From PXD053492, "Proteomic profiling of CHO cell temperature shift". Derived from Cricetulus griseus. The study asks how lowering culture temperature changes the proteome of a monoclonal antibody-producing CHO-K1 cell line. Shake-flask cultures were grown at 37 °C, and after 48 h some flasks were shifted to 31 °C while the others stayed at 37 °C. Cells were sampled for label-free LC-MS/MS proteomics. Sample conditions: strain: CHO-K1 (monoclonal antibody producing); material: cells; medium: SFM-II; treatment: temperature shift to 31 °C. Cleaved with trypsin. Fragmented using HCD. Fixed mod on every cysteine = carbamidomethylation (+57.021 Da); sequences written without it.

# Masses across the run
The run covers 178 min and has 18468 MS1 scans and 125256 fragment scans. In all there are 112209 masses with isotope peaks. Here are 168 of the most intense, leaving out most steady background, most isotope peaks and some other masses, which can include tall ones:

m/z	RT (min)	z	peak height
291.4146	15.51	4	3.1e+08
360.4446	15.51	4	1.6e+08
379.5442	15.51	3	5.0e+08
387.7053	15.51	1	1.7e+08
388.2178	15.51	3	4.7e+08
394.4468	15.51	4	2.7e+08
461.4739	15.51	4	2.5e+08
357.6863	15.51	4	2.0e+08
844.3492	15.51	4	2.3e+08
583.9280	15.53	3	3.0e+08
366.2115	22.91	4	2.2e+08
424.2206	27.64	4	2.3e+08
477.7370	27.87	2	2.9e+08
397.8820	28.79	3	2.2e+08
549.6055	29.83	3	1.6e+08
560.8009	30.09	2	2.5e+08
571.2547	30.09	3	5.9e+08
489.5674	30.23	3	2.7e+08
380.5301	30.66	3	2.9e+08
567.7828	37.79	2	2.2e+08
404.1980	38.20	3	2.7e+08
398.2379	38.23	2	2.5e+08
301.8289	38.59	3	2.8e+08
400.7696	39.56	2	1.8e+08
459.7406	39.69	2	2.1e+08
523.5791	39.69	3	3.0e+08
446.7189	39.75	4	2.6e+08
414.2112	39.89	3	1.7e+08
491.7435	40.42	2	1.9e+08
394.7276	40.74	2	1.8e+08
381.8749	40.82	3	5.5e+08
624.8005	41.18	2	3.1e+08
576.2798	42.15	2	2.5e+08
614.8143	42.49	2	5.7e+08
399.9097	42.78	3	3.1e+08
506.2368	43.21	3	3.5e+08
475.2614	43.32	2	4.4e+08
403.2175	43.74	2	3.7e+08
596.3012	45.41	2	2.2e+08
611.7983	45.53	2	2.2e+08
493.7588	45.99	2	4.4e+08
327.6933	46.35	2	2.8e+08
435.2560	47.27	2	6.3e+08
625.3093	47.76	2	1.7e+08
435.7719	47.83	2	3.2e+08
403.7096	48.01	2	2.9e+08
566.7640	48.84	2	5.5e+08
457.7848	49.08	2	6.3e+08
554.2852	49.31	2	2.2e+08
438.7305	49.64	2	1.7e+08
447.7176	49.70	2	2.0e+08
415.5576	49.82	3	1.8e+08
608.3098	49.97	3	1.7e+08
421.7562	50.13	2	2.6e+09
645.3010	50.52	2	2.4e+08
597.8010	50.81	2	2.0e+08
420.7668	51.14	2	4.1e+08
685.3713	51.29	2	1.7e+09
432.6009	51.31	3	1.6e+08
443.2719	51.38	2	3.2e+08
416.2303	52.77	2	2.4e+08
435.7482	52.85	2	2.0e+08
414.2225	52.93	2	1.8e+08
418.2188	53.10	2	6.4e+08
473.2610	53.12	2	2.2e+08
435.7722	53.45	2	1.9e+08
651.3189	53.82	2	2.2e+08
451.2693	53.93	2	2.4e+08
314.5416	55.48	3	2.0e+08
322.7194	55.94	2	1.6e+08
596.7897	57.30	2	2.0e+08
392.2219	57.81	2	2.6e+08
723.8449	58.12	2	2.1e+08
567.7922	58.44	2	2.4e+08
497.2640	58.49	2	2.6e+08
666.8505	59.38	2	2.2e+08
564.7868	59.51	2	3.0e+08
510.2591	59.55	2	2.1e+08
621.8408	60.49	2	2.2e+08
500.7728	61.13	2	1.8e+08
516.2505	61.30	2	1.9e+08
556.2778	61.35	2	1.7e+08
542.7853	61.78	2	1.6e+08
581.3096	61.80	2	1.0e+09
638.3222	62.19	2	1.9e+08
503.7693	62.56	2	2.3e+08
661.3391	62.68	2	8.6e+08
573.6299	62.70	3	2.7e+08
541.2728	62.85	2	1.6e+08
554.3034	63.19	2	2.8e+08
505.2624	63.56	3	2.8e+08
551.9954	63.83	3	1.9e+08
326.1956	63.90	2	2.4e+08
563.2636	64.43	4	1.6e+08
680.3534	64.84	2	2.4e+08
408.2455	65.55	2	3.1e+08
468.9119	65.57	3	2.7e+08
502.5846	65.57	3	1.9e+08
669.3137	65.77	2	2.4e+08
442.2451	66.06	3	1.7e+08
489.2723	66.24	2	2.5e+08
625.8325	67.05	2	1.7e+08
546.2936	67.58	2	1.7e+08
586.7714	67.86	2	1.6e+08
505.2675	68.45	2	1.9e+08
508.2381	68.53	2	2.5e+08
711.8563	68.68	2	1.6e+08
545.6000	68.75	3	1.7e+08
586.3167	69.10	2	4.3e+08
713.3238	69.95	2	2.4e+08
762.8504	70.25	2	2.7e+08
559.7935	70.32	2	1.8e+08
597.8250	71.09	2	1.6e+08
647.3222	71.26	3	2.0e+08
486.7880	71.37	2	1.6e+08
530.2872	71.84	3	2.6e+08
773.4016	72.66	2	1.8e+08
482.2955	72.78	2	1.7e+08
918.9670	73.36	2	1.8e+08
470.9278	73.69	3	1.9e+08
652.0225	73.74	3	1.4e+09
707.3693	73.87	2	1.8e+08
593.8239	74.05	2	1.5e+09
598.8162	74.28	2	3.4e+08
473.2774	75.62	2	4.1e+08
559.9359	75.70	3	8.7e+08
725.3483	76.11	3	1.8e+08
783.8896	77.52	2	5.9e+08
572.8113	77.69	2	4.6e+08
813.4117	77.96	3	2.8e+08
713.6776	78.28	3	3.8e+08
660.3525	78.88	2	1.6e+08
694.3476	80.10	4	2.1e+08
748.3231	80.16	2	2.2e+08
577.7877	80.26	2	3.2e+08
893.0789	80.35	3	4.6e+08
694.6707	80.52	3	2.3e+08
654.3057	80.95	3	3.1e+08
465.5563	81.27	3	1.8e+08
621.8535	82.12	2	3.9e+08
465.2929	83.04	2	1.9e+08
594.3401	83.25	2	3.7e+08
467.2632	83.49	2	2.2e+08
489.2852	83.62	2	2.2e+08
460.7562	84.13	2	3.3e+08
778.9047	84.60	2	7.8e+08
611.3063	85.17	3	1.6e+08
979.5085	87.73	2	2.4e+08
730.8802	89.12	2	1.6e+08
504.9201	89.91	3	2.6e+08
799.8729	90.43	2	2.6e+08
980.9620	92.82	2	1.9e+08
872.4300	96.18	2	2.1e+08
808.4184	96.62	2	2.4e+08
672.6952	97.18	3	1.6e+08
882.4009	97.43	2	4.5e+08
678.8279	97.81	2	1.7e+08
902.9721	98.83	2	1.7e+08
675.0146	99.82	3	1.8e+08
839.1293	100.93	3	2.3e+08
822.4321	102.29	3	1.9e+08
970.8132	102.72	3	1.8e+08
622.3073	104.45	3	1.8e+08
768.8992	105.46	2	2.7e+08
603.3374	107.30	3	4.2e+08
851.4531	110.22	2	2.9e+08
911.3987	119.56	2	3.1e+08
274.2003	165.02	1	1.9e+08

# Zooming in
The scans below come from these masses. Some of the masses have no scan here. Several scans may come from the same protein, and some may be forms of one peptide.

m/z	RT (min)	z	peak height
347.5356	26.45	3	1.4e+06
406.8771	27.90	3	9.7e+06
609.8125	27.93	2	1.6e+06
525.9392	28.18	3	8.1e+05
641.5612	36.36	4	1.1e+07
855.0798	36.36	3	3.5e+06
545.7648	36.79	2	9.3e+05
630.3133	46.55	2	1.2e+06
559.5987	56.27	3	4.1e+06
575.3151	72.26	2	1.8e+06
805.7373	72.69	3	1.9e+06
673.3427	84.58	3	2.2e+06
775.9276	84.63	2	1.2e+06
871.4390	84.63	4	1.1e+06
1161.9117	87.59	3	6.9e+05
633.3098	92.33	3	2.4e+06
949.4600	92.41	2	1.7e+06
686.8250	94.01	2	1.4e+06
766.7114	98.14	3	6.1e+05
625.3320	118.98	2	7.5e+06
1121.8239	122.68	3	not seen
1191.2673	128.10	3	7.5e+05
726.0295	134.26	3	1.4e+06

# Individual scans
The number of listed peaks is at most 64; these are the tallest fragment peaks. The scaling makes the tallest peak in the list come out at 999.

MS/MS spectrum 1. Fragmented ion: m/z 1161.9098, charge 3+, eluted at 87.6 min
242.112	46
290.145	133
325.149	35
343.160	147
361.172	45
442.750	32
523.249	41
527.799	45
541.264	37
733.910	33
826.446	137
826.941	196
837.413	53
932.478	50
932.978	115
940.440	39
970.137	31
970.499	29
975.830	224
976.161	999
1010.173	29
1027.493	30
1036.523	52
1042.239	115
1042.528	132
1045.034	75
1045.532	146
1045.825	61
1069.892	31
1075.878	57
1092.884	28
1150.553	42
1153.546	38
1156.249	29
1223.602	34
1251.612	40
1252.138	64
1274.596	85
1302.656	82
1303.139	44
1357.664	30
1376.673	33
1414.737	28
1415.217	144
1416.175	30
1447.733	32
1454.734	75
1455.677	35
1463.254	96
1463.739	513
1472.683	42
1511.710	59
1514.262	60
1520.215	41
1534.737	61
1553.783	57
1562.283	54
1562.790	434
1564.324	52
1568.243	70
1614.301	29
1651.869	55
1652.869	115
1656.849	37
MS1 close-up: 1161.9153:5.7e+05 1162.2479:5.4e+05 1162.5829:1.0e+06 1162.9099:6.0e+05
Likeliest peptide: TASTPTPPQTGGGLEPQPN[+0.9840]GESPQVAVIIRPDDR, fairly high, 85%
Protein: Eukaryotic translation initiation factor 4, gamma 1 (Eif4g1, A0A8C2QPL5)
Ion assignments: [(242.112, "b3-H2O"), (290.145, "y2"), (343.160, "b4-H2O"), (361.172, "b4"), (442.750, "y7^2"), (527.799, "y9^2"), (541.264, "b6-H2O"), (826.446, "y15^2"), (826.941, "y15^2+i"), (932.478, "y17^2"), (1036.523, "y19-NH3^2"), (1045.034, "y19^2"), (1045.532, "y19^2+i"), (1153.546, "b13"), (1156.249, "parent-NH3^3"), (1357.664, "y26-NH3^2"), (1454.734, "y28-NH3^2"), (1553.783, "y30-NH3^2"), (1562.283, "y30^2"), (1651.869, "y15")]

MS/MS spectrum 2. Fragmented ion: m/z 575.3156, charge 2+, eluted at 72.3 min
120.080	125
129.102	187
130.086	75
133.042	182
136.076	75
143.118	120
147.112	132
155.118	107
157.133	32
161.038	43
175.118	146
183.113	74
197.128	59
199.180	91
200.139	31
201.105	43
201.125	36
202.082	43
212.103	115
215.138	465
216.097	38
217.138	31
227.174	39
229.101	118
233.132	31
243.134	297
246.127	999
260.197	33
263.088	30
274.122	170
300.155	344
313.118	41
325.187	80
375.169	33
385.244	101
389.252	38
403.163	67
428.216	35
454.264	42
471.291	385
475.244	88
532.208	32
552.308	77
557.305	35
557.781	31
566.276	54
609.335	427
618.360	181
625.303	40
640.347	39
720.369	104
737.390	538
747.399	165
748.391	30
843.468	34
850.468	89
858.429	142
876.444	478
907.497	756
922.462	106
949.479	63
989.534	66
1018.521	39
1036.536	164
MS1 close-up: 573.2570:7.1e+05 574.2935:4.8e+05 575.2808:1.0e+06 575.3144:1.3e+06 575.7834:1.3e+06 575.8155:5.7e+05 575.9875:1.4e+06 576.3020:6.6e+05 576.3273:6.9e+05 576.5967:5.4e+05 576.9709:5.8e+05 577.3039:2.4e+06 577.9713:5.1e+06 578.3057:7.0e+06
Likeliest peptide: LEGLQGYTLR, high, 99%
Protein: LOW QUALITY PROTEIN: uncharacterized protein LOC113836537 isoform X2 (LOC113836537, A0A9J7K2Z1)
Ion assignments: [(136.076, "imm Y"), (175.118, "y1"), (215.138, "a2"), (243.134, "b2"), (300.155, "b3"), (389.252, "y3"), (552.308, "y4"), (609.335, "y5"), (720.369, "y6-NH3"), (737.390, "y6"), (850.468, "y7"), (907.497, "y8"), (1018.521, "y9-H2O"), (1036.536, "y9")]
Further peaks fit a co-eluting peptide: CLEEFPNLK [z=2] - y1 147.112, y2 260.197, b2 274.122, b3 403.163, y4 471.291, b4 532.208, y5 618.360, y6 747.399, y7 876.444, y8 989.534

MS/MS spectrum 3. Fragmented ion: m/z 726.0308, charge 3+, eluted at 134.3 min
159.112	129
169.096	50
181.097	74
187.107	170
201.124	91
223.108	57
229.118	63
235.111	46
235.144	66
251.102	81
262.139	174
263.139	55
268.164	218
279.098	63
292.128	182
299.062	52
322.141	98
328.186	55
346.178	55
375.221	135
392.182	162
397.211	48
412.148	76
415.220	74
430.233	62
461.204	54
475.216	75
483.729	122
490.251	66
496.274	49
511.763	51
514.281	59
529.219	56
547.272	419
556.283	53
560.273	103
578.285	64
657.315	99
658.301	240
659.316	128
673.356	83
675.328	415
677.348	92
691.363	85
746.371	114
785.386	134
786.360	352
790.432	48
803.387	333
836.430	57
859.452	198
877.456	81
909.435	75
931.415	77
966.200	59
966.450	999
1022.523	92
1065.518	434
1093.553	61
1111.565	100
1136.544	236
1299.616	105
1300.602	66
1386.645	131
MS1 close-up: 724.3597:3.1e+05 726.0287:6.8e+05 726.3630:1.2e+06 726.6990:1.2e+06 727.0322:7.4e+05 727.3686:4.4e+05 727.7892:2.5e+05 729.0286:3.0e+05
Likeliest peptide: VSVLDYLSYAVYQQGDLDK, high, 99%
Protein: Prolyl 4-hydroxylase subunit alpha-1 (P4ha1, A0A8C2QE13)
Ion assignments: [(159.112, "a2"), (169.096, "b2-H2O"), (187.107, "b2"), (201.124, "internal-LS"), (223.108, "internal-SY-CO"), (229.118, "internal-LD"), (235.144, "internal-VY-CO"), (251.102, "internal-SY"), (262.139, "y2"), (263.139, "internal-VY"), (268.164, "b3-H2O"), (279.098, "internal-DY"), (292.128, "internal-YQ"), (322.141, "internal-SYA"), (328.186, "internal-VLD"), (375.221, "y3"), (392.182, "internal-LDY"), (415.220, "internal-SVLD"), (475.216, "y8-NH3^2"), (483.729, "y8^2"), (490.251, "y4"), (496.274, "b5-H2O"), (514.281, "b5"), (547.272, "y5"), (560.273, "y10-NH3^2"), (657.315, "y6-H2O"), (658.301, "y6-NH3"), (675.328, "y6"), (677.348, "b6"), (786.360, "y7-NH3"), (790.432, "b7"), (803.387, "y7"), (859.452, "b8-H2O"), (877.456, "b8"), (966.450, "y8"), (1022.523, "b9-H2O"), (1065.518, "y9"), (1093.553, "b10-H2O"), (1111.565, "b10"), (1136.544, "y10"), (1299.616, "y11"), (1386.645, "y12")]

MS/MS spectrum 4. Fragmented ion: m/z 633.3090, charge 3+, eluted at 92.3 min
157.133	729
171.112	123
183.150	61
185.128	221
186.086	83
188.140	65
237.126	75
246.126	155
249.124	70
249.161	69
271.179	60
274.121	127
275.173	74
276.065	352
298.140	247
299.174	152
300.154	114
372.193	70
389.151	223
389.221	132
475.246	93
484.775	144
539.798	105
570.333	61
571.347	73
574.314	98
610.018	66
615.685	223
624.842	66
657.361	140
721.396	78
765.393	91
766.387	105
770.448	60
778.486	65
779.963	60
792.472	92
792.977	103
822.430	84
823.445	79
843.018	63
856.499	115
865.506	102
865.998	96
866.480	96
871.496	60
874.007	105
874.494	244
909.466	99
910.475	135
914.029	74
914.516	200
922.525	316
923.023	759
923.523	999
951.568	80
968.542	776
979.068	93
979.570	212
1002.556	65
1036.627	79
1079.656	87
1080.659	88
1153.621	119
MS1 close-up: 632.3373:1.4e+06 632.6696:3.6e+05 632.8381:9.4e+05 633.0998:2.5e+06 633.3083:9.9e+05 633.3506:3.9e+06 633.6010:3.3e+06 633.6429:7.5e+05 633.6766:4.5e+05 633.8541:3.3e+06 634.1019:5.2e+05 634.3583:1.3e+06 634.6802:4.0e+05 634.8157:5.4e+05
Likeliest peptide: EFLAEGQDVSTFVAEQK, fairly high, 90%
Protein: Eukaryotic translation initiation factor 4, gamma 1 (Eif4g1, A0A8C2QPL5)
Ion assignments: [(249.124, "a2"), (275.173, "y2"), (372.193, "b3-H2O"), (475.246, "y4"), (574.314, "y5"), (721.396, "y6"), (822.430, "y7"), (909.466, "y8")]

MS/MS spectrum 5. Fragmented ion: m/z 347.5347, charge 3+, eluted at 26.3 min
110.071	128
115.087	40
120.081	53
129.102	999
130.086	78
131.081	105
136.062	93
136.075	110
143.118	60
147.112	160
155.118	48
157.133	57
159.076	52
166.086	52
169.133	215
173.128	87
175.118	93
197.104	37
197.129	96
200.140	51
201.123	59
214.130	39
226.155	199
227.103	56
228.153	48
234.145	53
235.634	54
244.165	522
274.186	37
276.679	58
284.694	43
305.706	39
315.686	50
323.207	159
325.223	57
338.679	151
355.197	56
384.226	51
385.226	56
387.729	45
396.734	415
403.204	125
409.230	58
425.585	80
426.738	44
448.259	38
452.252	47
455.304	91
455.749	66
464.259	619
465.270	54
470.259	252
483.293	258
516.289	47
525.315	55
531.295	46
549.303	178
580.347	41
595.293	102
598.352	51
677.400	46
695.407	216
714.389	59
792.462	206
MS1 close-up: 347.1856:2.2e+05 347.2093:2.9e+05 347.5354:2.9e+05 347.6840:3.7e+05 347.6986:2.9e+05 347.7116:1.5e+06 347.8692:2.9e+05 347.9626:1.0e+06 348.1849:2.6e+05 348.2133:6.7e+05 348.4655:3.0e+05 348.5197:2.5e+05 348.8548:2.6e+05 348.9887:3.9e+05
Likeliest peptide: LGRPTLNNR, high, 98%
Protein: Eukaryotic translation initiation factor 4, gamma 1 (Eif4g1, A0A8C2QPL5)
Ion assignments: [(143.118, "a2"), (175.118, "y1"), (403.204, "y3"), (455.749, "y8-NH3^2"), (464.259, "y8^2"), (516.289, "y4"), (525.315, "b5"), (714.389, "y6")]

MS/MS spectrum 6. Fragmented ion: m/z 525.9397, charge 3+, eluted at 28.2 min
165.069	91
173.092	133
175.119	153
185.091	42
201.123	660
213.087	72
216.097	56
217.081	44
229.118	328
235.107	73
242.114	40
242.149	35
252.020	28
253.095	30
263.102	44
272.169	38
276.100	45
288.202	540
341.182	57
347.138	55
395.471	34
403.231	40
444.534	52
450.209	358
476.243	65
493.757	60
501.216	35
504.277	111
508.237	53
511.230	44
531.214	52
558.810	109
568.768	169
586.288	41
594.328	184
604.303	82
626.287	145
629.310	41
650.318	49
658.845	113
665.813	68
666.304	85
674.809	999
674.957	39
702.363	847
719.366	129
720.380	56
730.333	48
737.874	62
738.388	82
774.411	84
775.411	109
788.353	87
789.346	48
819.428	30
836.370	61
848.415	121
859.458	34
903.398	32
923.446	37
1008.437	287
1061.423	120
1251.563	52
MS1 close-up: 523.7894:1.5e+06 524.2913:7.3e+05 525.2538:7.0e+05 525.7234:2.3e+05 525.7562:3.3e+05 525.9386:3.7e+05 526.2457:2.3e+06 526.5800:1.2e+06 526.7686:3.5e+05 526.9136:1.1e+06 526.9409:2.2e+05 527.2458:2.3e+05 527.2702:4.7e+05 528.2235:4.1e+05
Likeliest peptide: TASEATRPATSTLNR, high, 99%
Protein: Eukaryotic translation initiation factor 4, gamma 1 (Eif4g1, A0A8C2QPL5)
Ion assignments: [(173.092, "b2"), (175.119, "y1"), (242.114, "b3-H2O"), (493.757, "b10^2"), (558.810, "y10^2"), (594.328, "y11^2"), (658.845, "y12^2"), (702.363, "y13^2"), (737.874, "y14^2"), (859.458, "y8")]

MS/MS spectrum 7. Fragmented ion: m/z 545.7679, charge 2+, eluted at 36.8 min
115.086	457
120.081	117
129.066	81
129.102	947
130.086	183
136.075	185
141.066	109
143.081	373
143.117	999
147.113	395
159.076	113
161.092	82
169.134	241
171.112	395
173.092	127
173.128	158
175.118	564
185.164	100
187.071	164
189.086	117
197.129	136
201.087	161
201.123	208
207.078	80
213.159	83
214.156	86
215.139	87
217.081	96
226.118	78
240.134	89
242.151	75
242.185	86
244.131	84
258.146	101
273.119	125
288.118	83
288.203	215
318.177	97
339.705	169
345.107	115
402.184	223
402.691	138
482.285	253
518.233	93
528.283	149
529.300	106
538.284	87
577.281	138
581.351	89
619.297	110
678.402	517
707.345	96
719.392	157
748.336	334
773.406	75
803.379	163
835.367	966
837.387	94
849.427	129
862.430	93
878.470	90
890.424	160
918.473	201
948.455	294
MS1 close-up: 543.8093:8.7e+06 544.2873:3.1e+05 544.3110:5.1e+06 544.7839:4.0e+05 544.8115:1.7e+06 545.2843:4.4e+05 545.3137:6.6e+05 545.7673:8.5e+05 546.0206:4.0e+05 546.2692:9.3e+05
Likeliest peptide: AALSEDEVEK, high, 99%
Protein: Eukaryotic translation initiation factor 4, gamma 1 (Eif4g1, A0A8C2QPL5)
Ion assignments: [(115.086, "a2"), (129.102, "y1-H2O"), (130.086, "y1-NH3"), (143.081, "b2"), (147.113, "y1"), (258.146, "y2-H2O"), (619.297, "y5"), (748.336, "y6"), (835.367, "y7"), (948.455, "y8")]

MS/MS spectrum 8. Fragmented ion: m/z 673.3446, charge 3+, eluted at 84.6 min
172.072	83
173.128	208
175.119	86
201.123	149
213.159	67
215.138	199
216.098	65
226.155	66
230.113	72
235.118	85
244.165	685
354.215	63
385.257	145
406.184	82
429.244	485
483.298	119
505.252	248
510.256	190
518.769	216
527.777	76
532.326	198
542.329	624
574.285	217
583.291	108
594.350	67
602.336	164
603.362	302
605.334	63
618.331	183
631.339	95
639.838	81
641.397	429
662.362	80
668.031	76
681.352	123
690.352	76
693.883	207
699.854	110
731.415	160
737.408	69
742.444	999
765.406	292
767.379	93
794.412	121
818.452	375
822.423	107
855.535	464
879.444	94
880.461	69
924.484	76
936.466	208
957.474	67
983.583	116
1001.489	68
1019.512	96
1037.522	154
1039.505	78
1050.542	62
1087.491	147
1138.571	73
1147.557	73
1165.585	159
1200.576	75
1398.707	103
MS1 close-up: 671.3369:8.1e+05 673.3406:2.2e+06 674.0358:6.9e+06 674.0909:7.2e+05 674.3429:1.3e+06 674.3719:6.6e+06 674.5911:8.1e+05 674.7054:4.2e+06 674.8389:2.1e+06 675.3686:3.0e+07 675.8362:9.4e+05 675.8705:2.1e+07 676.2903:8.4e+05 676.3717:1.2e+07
Likeliest peptide: DKTLEGPDSSGISQAFPLR, fairly high, 90%
Protein: a variant or close relative of LOW QUALITY PROTEIN: uncharacterized protein LOC113836537 isoform X2 (LOC113836537, A0A9J7K2Z1)
Ion assignments: [(175.119, "y1"), (385.257, "y3"), (532.326, "y4"), (603.362, "y5"), (731.415, "y6"), (818.452, "y7"), (879.444, "y17-NH3^2"), (1087.491, "b11"), (1200.576, "b12")]
Further peaks fit a co-eluting peptide: HWGSSVLLVDLTHEEAPK [z=3] - y2 244.165, b7 767.379, y8 924.484, y9 1039.505, y10 1138.571

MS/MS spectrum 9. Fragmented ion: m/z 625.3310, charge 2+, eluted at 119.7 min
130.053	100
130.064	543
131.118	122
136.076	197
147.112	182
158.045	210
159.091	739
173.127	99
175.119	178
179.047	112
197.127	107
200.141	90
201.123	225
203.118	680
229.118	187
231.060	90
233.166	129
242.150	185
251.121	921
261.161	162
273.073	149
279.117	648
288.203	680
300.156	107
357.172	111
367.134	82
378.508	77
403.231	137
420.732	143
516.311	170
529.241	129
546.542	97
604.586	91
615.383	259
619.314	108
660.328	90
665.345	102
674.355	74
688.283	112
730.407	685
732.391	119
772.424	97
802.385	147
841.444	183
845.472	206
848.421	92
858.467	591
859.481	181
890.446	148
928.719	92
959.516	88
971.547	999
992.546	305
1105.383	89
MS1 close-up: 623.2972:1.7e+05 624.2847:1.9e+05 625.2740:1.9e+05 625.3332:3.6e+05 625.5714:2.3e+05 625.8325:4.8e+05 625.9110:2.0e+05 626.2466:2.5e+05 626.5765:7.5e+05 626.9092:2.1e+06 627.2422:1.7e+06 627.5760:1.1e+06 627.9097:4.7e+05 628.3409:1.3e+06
Likeliest peptide: FMLQDVLDLR, low, 50%; or FMLQDVIDLR, low, 50%
Protein: Eukaryotic translation initiation factor 4, gamma 1 (Eif4g1, A0A8C2QPL5)
Ion assignments (best match): [(175.119, "y1"), (201.123, "internal-LD-CO"), (229.118, "internal-LD"), (242.150, "internal-LQ"), (251.121, "a2"), (279.117, "b2"), (288.203, "y2"), (403.231, "y3"), (420.732, "y7-H2O^2"), (516.311, "y4"), (615.383, "y5"), (730.407, "y6"), (841.444, "y7-NH3"), (858.467, "y7"), (971.547, "y8")]

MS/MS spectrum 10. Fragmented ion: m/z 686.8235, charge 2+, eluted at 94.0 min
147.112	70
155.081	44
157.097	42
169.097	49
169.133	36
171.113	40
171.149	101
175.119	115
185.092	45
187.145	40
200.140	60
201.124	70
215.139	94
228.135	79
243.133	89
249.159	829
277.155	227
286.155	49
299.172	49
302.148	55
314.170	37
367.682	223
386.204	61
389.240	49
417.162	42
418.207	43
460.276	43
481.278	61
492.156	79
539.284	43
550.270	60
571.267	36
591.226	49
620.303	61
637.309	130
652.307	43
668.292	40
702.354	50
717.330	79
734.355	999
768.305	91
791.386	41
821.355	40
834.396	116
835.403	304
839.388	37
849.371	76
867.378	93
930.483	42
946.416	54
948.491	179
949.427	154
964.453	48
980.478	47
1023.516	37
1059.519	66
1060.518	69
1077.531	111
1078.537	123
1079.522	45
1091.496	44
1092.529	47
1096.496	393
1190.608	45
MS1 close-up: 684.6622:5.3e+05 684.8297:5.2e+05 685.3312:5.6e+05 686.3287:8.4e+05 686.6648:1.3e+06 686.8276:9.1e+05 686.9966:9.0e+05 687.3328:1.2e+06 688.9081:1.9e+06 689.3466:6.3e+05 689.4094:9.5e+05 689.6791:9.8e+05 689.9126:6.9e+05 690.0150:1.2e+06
Likeliest peptide: YIFDVDCALEK, high, 99%
Protein: DNA polymerase (H671_xg20590, A0A061HZJ2)
Ion assignments: [(147.112, "y1"), (249.159, "a2"), (277.155, "b2"), (314.170, "internal-ALE"), (389.240, "y3"), (460.276, "y4"), (620.303, "y5"), (834.396, "y7"), (949.427, "y8"), (1096.496, "y9")]

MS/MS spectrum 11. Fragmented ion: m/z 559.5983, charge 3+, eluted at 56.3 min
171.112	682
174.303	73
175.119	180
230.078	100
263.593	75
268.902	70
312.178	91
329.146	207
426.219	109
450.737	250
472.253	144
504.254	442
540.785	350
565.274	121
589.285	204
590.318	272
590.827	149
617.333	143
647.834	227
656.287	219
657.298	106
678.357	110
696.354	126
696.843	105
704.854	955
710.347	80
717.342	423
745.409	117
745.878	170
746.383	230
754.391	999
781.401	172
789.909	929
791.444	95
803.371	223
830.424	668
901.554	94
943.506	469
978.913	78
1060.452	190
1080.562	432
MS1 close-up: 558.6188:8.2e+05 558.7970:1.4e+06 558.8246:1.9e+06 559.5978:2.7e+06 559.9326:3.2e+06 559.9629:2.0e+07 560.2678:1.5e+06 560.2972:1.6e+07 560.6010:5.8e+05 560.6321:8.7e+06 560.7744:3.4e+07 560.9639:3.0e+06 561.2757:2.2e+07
Likeliest peptide: KDEPDAFQELGTGNR, high, 99%
Protein: Prolyl 4-hydroxylase subunit alpha-1 (P4ha1, A0A8C2QE13)
Ion assignments: [(175.119, "y1"), (504.254, "y5"), (617.333, "y6"), (656.287, "b6"), (657.298, "b12-H2O^2"), (717.342, "y13^2"), (746.383, "y7"), (803.371, "b7"), (1060.452, "b9")]
Further peaks fit a co-eluting peptide: VAVNDVHLLQYNHR [z=3] - b2 171.112, y2 312.178, y3 426.219, y4 589.285, y6 830.424, y7 943.506

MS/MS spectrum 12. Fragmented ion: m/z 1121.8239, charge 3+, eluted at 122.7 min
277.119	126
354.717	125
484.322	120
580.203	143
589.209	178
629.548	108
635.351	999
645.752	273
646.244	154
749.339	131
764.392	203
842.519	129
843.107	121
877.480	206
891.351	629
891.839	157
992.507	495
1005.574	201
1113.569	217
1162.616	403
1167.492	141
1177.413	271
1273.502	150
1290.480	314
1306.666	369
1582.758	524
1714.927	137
Likeliest peptide: CPCPTCGTENIYDNVFEGSGIDLEPSLYR, fairly high, 90%
Protein: DNA polymerase (H671_xg20590, A0A061HZJ2)
Ion assignments: [(277.119, "internal-FE"), (635.351, "y5"), (764.392, "y6"), (877.480, "y7"), (992.507, "y8"), (1162.616, "y10"), (1177.413, "b10"), (1290.480, "b11"), (1306.666, "y12"), (1582.758, "y14")]

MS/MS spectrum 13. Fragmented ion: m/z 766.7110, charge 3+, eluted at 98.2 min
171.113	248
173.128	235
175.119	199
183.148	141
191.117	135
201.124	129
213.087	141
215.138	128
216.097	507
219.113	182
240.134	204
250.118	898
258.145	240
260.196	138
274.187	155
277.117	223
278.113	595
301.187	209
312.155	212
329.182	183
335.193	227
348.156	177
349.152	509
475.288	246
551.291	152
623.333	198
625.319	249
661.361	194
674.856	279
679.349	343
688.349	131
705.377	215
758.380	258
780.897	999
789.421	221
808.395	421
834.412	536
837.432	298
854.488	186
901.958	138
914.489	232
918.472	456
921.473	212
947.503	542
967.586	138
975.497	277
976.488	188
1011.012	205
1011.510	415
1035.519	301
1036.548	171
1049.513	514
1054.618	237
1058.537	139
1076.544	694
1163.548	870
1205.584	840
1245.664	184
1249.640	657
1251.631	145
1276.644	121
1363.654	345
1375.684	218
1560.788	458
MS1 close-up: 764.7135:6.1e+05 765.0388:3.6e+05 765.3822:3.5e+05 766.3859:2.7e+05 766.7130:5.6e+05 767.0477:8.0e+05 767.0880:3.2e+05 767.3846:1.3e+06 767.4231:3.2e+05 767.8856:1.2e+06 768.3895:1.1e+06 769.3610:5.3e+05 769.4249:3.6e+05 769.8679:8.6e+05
Likeliest peptide: NYAFEIPDVPEKSEYLEVR, high, 99%
Protein: DNA polymerase (H671_xg20590, A0A061HZJ2)
Ion assignments: [(175.119, "y1"), (250.118, "a2"), (274.187, "y2"), (278.113, "b2"), (312.155, "internal-PDV"), (348.156, "internal-AFE"), (349.152, "b3"), (625.319, "y10^2"), (661.361, "y5-H2O"), (674.856, "y11^2"), (780.897, "y13^2"), (837.432, "y14^2"), (901.958, "y15^2"), (975.497, "y16^2"), (1011.012, "y17^2"), (1011.510, "y17^2+i"), (1249.640, "y10"), (1560.788, "y13")]
Further peaks fit a co-eluting peptide: IIAKGEELLSPLNLEQAAYAR [z=3] - y5 551.291, y6 679.349, y7 808.395, y8 921.473, b9 967.586, y9 1035.519, b10 1054.618, y11 1245.664

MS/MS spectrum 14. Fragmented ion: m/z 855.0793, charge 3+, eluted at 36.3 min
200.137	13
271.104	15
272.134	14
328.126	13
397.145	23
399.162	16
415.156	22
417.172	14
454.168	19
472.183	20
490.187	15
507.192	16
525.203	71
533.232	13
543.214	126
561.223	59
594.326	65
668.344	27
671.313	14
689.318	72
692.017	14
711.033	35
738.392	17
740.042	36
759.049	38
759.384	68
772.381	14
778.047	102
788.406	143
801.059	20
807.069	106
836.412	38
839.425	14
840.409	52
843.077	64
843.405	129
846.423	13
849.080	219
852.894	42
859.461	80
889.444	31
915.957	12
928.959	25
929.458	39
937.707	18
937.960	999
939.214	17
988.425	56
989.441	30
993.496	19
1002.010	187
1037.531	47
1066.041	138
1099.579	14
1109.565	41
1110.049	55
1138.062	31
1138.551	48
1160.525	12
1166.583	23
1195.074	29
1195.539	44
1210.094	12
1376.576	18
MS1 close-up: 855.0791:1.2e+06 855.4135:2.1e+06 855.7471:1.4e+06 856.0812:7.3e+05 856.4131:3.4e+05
Relative to scan 6, the neutral mass is about 987.42 Da heavier. Recurring here: that scan's y8 and y11^2. Moved by the same mass: that scan's b2 to 1160.525 (b14 here).
Likeliest peptide: GSSGGSGAKPSDTASEATRPATSTLNR, high, 99%
Protein: Eukaryotic translation initiation factor 4, gamma 1 (Eif4g1, A0A8C2QPL5)
Ion assignments: [(271.104, "b4-H2O"), (272.134, "y2-NH3"), (328.126, "b5-H2O"), (415.156, "b6-H2O"), (472.183, "b7-H2O"), (490.187, "b7"), (533.232, "a8"), (543.214, "b8-H2O"), (561.223, "b8"), (594.326, "y11^2"), (671.313, "b9-H2O"), (689.318, "b9"), (788.406, "y15^2"), (807.069, "y25^3"), (849.080, "parent-H2O^3"), (852.894, "b19^2"), (859.461, "y8"), (889.444, "y17^2"), (928.959, "y18-H2O^2"), (929.458, "y18-NH3^2"), (937.960, "y18^2"), (988.425, "b12"), (993.496, "y19-NH3^2"), (1002.010, "y19^2"), (1037.531, "y20^2"), (1066.041, "y21^2"), (1099.579, "y10-NH3"), (1109.565, "y22^2"), (1138.062, "b25^2"), (1160.525, "b14"), (1166.583, "y24^2"), (1195.074, "b26^2"), (1210.094, "y25^2"), (1376.576, "b16")]

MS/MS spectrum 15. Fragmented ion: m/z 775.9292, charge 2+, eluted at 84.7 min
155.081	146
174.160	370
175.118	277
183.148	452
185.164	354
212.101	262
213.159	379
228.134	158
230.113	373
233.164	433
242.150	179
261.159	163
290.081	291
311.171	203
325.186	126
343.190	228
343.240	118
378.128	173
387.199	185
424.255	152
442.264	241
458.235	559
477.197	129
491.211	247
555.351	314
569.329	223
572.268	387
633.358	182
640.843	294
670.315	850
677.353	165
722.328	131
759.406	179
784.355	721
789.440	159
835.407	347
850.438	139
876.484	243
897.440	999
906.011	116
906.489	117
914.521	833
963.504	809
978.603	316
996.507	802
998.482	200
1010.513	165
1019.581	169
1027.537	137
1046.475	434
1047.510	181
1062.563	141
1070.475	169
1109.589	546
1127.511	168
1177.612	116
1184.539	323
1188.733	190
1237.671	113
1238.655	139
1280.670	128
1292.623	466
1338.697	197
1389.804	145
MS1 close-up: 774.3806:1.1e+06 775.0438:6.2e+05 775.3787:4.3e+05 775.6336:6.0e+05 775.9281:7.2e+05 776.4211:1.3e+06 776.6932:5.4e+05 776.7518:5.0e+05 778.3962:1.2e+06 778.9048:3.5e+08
Likeliest peptide: VLTQLVLNPDAPDR, high, 99%
Protein: RNA polymerase II subunit A C-terminal domain phosphatase (A0A8C2MS52)
Ion assignments: [(175.118, "y1"), (185.164, "a2"), (213.159, "b2"), (325.186, "internal-LNP"), (387.199, "y3"), (424.255, "b4-H2O"), (442.264, "b4"), (458.235, "y4"), (555.351, "b5"), (670.315, "y6"), (784.355, "y7"), (897.440, "y8"), (978.603, "b9"), (996.507, "y9"), (1109.589, "y10"), (1338.697, "y12")]
Further peaks fit a co-eluting peptide: IFDDVSSGVSQLASK [z=2] - b2 261.159, b4 491.211, y6 633.358, y8 789.440, y10 963.504, y13 1292.623

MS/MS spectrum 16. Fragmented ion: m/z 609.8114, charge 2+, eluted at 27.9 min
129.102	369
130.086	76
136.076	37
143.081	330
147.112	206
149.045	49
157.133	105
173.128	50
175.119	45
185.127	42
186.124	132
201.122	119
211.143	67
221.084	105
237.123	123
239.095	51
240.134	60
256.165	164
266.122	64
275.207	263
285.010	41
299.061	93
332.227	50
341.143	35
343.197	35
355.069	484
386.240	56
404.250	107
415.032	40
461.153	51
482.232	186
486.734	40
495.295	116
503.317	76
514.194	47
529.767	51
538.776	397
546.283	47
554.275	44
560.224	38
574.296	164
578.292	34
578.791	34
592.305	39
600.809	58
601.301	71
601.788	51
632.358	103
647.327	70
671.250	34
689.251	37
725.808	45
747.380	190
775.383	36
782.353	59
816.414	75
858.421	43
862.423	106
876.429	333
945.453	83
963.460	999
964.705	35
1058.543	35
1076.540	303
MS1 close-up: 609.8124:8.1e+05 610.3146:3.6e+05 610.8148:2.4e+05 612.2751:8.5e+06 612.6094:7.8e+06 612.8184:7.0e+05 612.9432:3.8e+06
Relative to scan 7, the neutral mass is about 128.09 Da heavier. The peaks in common include that scan's b2 and y1. Moved by the same mass: scan 7's y5 to 747.380 (y6 here), y6 to 876.429 (y7 here), y7 to 963.460 (y8 here), y8 to 1076.540 (y9 here).
Likeliest peptide: AALSEDEVEKK, high, 99%
Protein: Eukaryotic translation initiation factor 4, gamma 1 (Eif4g1, A0A8C2QPL5)
Ion assignments: [(129.102, "y1-H2O"), (130.086, "y1-NH3"), (143.081, "b2"), (147.112, "y1"), (157.133, "internal-AL-CO"), (173.128, "internal-LS-CO"), (185.127, "internal-AL"), (201.122, "internal-LS"), (256.165, "b3"), (275.207, "y2"), (343.197, "b4"), (386.240, "y3-H2O"), (404.250, "y3"), (461.153, "internal-SEDE"), (482.232, "y8^2"), (503.317, "y4"), (529.767, "y9-H2O^2"), (538.776, "y9^2"), (574.296, "y10^2"), (600.809, "parent-H2O^2"), (601.301, "parent-NH3^2"), (632.358, "y5"), (747.380, "y6"), (858.421, "y7-H2O"), (876.429, "y7"), (945.453, "y8-H2O"), (963.460, "y8"), (1058.543, "y9-H2O"), (1076.540, "y9")]

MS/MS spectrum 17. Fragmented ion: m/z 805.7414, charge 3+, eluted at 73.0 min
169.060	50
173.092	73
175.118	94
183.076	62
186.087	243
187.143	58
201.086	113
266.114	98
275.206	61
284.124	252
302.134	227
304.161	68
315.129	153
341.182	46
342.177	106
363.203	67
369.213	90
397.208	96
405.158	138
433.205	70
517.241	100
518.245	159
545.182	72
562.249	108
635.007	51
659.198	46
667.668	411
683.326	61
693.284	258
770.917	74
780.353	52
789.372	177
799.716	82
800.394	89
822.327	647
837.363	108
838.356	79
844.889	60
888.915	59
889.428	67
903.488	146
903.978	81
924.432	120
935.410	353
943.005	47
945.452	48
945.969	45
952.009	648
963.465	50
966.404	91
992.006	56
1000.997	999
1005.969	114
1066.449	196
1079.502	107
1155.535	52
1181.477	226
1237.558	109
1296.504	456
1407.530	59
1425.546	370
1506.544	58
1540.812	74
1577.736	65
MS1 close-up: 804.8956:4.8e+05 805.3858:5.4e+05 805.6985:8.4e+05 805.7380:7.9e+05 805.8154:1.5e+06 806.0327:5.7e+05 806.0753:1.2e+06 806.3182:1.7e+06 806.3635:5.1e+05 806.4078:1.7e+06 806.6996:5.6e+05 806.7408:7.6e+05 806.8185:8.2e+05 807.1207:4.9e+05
Likeliest peptide: EATLPPVS[+79.9663]PPKAALSEDEVEKK, fairly high, 85%
Protein: Eukaryotic translation initiation factor 4, gamma 1 (Eif4g1, A0A8C2QPL5)
Ion assignments: [(173.092, "a2"), (183.076, "b2-H2O"), (201.086, "b2"), (275.206, "y2"), (284.124, "b3-H2O"), (302.134, "b3"), (397.208, "b4-H2O"), (770.917, "y14^2"), (903.488, "y17-H3PO4^2"), (945.452, "y8-H2O"), (952.009, "y18-H3PO4^2"), (963.465, "y8"), (992.006, "y18-H2O^2"), (1000.997, "y18^2"), (1540.812, "y14")]

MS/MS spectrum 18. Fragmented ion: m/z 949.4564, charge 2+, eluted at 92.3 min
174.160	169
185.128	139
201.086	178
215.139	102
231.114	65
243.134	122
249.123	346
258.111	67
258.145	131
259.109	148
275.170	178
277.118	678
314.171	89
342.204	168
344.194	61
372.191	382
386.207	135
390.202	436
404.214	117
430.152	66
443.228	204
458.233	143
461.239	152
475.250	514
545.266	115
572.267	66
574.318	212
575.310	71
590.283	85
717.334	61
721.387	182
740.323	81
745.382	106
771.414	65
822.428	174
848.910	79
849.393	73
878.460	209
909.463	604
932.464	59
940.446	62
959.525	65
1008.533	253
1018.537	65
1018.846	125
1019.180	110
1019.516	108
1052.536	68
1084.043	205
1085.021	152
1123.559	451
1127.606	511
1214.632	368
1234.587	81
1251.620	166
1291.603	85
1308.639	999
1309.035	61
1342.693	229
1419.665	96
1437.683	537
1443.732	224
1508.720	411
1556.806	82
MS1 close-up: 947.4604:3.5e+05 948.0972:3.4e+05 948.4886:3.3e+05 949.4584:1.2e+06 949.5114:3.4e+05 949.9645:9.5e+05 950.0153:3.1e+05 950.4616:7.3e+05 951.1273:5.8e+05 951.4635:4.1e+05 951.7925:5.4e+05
The same neutral mass as scan 4, in a different charge state and at about the same time. Recurring here: scan 4's y2, y4, y5, y6, y7 and y8.
Likeliest peptide: EFLAEGQDVSTFVAEQK, high, 99%
Protein: Eukaryotic translation initiation factor 4, gamma 1 (Eif4g1, A0A8C2QPL5)
Ion assignments: [(185.128, "internal-LA"), (201.086, "internal-AE"), (249.123, "a2"), (258.145, "y2-NH3"), (259.109, "b2-H2O"), (275.170, "y2"), (277.118, "b2"), (314.171, "internal-LAE"), (372.191, "b3-H2O"), (386.207, "y3-H2O"), (390.202, "b3"), (404.214, "y3"), (443.228, "b4-H2O"), (461.239, "b4"), (475.250, "y4"), (572.267, "b5-H2O"), (574.318, "y5"), (590.283, "b5"), (721.387, "y6"), (822.428, "y7"), (909.463, "y8"), (1008.533, "y9"), (1123.559, "y10"), (1234.587, "y11-NH3"), (1251.620, "y11"), (1291.603, "y12-NH3"), (1308.639, "y12"), (1419.665, "y13-H2O"), (1437.683, "y13"), (1508.720, "y14")]

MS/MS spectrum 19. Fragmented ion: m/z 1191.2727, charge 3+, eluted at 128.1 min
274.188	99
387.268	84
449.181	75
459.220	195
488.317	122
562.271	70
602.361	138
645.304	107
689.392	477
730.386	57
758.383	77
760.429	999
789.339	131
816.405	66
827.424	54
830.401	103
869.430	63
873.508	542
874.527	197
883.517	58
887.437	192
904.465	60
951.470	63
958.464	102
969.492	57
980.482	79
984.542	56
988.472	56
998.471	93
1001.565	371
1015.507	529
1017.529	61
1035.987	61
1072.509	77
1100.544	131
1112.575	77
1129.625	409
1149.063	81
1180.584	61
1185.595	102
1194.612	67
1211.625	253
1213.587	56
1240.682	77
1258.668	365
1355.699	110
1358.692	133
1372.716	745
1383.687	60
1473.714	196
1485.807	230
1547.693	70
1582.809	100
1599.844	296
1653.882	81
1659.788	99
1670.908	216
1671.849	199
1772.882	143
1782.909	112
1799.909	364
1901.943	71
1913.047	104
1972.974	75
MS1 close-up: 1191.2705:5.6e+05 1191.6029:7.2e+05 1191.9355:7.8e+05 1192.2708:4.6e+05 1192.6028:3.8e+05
Likeliest peptide: LLKEDSSNQPVFDWIEANLNEQQIASNTLVR, high, 99%
Protein: Eukaryotic translation initiation factor 4, gamma 1 (Eif4g1, A0A8C2QPL5)
Ion assignments: [(274.188, "y2"), (387.268, "y3"), (449.181, "internal-FDW"), (459.220, "internal-PVFD"), (488.317, "y4"), (602.361, "y5"), (645.304, "internal-PVFDW"), (689.392, "y6"), (758.383, "internal-PVFDWI"), (760.429, "y7"), (827.424, "y15-NH3^2"), (830.401, "b14^2"), (869.430, "b8-H2O"), (873.508, "y8"), (887.437, "b8"), (951.470, "b16^2"), (984.542, "y9-NH3"), (998.471, "b9-NH3"), (1001.565, "y9"), (1015.507, "b9"), (1100.544, "b19^2"), (1112.575, "b10"), (1129.625, "y10"), (1149.063, "b20-NH3^2"), (1185.595, "parent-NH3^3"), (1194.612, "b11-NH3"), (1211.625, "b11"), (1213.587, "b21-NH3^2"), (1240.682, "y11-H2O"), (1258.668, "y11"), (1355.699, "y12-NH3"), (1358.692, "b12"), (1372.716, "y12"), (1473.714, "b13"), (1485.807, "y13"), (1582.809, "y14-NH3"), (1599.844, "y14"), (1653.882, "y15-NH3"), (1659.788, "b14"), (1670.908, "y15"), (1772.882, "b15"), (1782.909, "y16-NH3"), (1799.909, "y16"), (1901.943, "b16"), (1972.974, "b17")]

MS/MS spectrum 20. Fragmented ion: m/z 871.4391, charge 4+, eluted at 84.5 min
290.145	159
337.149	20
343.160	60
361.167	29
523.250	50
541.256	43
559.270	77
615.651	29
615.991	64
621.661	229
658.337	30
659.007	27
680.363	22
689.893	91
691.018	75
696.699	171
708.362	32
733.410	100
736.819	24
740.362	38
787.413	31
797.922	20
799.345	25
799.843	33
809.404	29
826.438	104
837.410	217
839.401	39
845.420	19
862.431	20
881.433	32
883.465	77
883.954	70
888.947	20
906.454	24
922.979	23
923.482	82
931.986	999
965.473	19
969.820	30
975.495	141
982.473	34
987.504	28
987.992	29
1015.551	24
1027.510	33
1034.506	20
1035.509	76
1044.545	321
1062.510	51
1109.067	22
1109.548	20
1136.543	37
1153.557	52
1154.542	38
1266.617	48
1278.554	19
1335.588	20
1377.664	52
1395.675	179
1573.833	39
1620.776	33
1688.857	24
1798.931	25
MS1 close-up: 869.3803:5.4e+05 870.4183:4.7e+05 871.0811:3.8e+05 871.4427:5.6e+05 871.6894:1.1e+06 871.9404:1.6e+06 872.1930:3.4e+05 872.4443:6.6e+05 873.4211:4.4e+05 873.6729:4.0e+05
Compared with scan 1, this peptide measures about 0.98 Da lighter. Recurring here: scan 1's b4, b13, y2 and y15^2. Moved by the same mass, divided by the ion's charge: scan 1's y17^2 to 931.986, y19^2 to 1044.545.
Likeliest peptide: TASTPTPPQTGGGLEPQPNGESPQVAVIIRPDDR, fairly high, 90%
Protein: Eukaryotic translation initiation factor 4, gamma 1 (Eif4g1, A0A8C2QPL5)
Ion assignments: [(290.145, "y2"), (343.160, "b4-H2O"), (361.167, "b4"), (541.256, "b6-H2O"), (559.270, "b6"), (621.661, "y17^3"), (689.893, "y12^2"), (696.699, "y19^3"), (733.410, "y13^2"), (797.922, "y14^2"), (826.438, "y15^2"), (881.433, "b9"), (883.465, "y16^2"), (922.979, "y17-H2O^2"), (923.482, "y17-NH3^2"), (931.986, "y17^2"), (975.495, "y28^3"), (982.473, "b10"), (987.504, "y18-NH3^2"), (1044.545, "y19^2"), (1109.067, "y20^2"), (1153.557, "b13"), (1266.617, "b14"), (1377.664, "b15-H2O"), (1395.675, "b15"), (1620.776, "b17")]

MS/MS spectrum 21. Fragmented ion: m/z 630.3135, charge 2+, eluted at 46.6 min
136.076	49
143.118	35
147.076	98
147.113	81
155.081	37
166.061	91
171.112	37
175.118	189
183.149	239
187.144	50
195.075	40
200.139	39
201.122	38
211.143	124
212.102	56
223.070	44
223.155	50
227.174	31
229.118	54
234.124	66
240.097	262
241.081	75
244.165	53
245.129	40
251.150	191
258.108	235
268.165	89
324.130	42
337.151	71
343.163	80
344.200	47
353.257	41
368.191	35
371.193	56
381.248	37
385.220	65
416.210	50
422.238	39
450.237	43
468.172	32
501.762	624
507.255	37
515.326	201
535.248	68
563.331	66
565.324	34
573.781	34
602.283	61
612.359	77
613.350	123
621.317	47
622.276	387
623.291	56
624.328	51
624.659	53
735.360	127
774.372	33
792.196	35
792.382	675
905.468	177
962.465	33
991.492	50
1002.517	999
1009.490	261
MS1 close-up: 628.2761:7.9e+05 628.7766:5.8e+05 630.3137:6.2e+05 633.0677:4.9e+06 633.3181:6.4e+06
Likeliest peptide: EQPLGLSSSGER, high, 99%
Protein: RNA polymerase II subunit A C-terminal domain phosphatase (A0A8C2MS52)
Ion assignments: [(143.118, "internal-LG-CO"), (171.112, "internal-LG"), (175.118, "y1"), (183.149, "internal-PL-CO"), (201.122, "internal-LS"), (211.143, "internal-PL"), (240.097, "b2-H2O"), (241.081, "b2-NH3"), (258.108, "b2"), (268.165, "internal-PLG"), (337.151, "b3-H2O"), (381.248, "internal-PLGL"), (450.237, "b4-H2O"), (501.762, "y10^2"), (507.255, "b5-H2O"), (535.248, "y5"), (622.276, "y6"), (735.360, "y7"), (774.372, "y8-H2O"), (792.382, "y8"), (905.468, "y9"), (1002.517, "y10")]

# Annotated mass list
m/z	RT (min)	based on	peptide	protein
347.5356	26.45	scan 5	LGRPTLNNR	Eif4g1
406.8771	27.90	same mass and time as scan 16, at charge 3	AALSEDEVEKK	Eif4g1
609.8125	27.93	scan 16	AALSEDEVEKK	Eif4g1
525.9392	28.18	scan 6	TASEATRPATSTLNR	Eif4g1
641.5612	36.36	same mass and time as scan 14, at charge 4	GSSGGSGAKPSDTASEATRPATSTLNR	Eif4g1
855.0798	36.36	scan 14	GSSGGSGAKPSDTASEATRPATSTLNR	Eif4g1
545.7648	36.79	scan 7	AALSEDEVEK	Eif4g1
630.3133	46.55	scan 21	EQPLGLSSSGER	RNA polymerase II subunit A C-terminal domain phosphatase (A0A8C2MS52)
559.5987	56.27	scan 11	KDEPDAFQELGTGNR	P4ha1
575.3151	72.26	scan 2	LEGLQGYTLR	LOW QUALITY PROTEIN: uncharacterized protein LOC113836537 isoform X2 (A0A9J7K2Z1)
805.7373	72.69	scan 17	EATLPPVS[+79.9663]PPKAALSEDEVEKK	Eif4g1
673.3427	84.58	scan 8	DKTLEGPDSSGISQAFPLR	a variant or close relative of LOW QUALITY PROTEIN: uncharacterized protein LOC113836537 isoform X2 (A0A9J7K2Z1)
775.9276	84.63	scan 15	VLTQLVLNPDAPDR	RNA polymerase II subunit A C-terminal domain phosphatase (A0A8C2MS52)
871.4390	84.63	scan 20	TASTPTPPQTGGGLEPQPNGESPQVAVIIRPDDR	Eif4g1
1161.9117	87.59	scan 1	TASTPTPPQTGGGLEPQPN[+0.9840]GESPQVAVIIRPDDR	Eif4g1
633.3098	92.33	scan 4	EFLAEGQDVSTFVAEQK	Eif4g1
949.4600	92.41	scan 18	EFLAEGQDVSTFVAEQK	Eif4g1
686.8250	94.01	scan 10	YIFDVDCALEK	DNA polymerase (A0A061HZJ2)
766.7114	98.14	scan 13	NYAFEIPDVPEKSEYLEVR	DNA polymerase (A0A061HZJ2)
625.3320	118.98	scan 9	FMLQDVLDLR (I or L uncertain)	Eif4g1
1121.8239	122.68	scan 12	CPCPTCGTENIYDNVFEGSGIDLEPSLYR	DNA polymerase (A0A061HZJ2)
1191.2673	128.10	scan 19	LLKEDSSNQPVFDWIEANLNEQQIASNTLVR	Eif4g1
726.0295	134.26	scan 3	VSVLDYLSYAVYQQGDLDK	P4ha1

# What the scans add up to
- Scans 1, 4, 5, 6, 7, 9, 14, 16, 17, 18, 19 and 20: 10 peptides of Eukaryotic translation initiation factor 4, gamma 1 (Eif4g1, A0A8C2QPL5). These scans cover residues 209-242, 671-679, 975-984, 1094-1120, 1220-1241, 1401-1417 and 1446-1476 of its 1596 residues.
- Scans 2 and 8: 2 peptides of LOW QUALITY PROTEIN: uncharacterized protein LOC113836537 isoform X2 (LOC113836537, A0A9J7K2Z1) or of its close relatives.
- Scans 3 and 11: 2 peptides of Prolyl 4-hydroxylase subunit alpha-1 (P4ha1, A0A8C2QE13). These scans cover residues 205-223 and 435-449 of its 534 residues.
- Scans 10, 12 and 13: 3 peptides of DNA polymerase (H671_xg20590, A0A061HZJ2). These scans cover residues 490-508, 1334-1362 and 1450-1460 of its 1514 residues.
- Scans 15 and 21: 2 peptides of RNA polymerase II subunit A C-terminal domain phosphatase (A0A8C2MS52). These scans cover residues 649-662 and 886-897 of its 952 residues.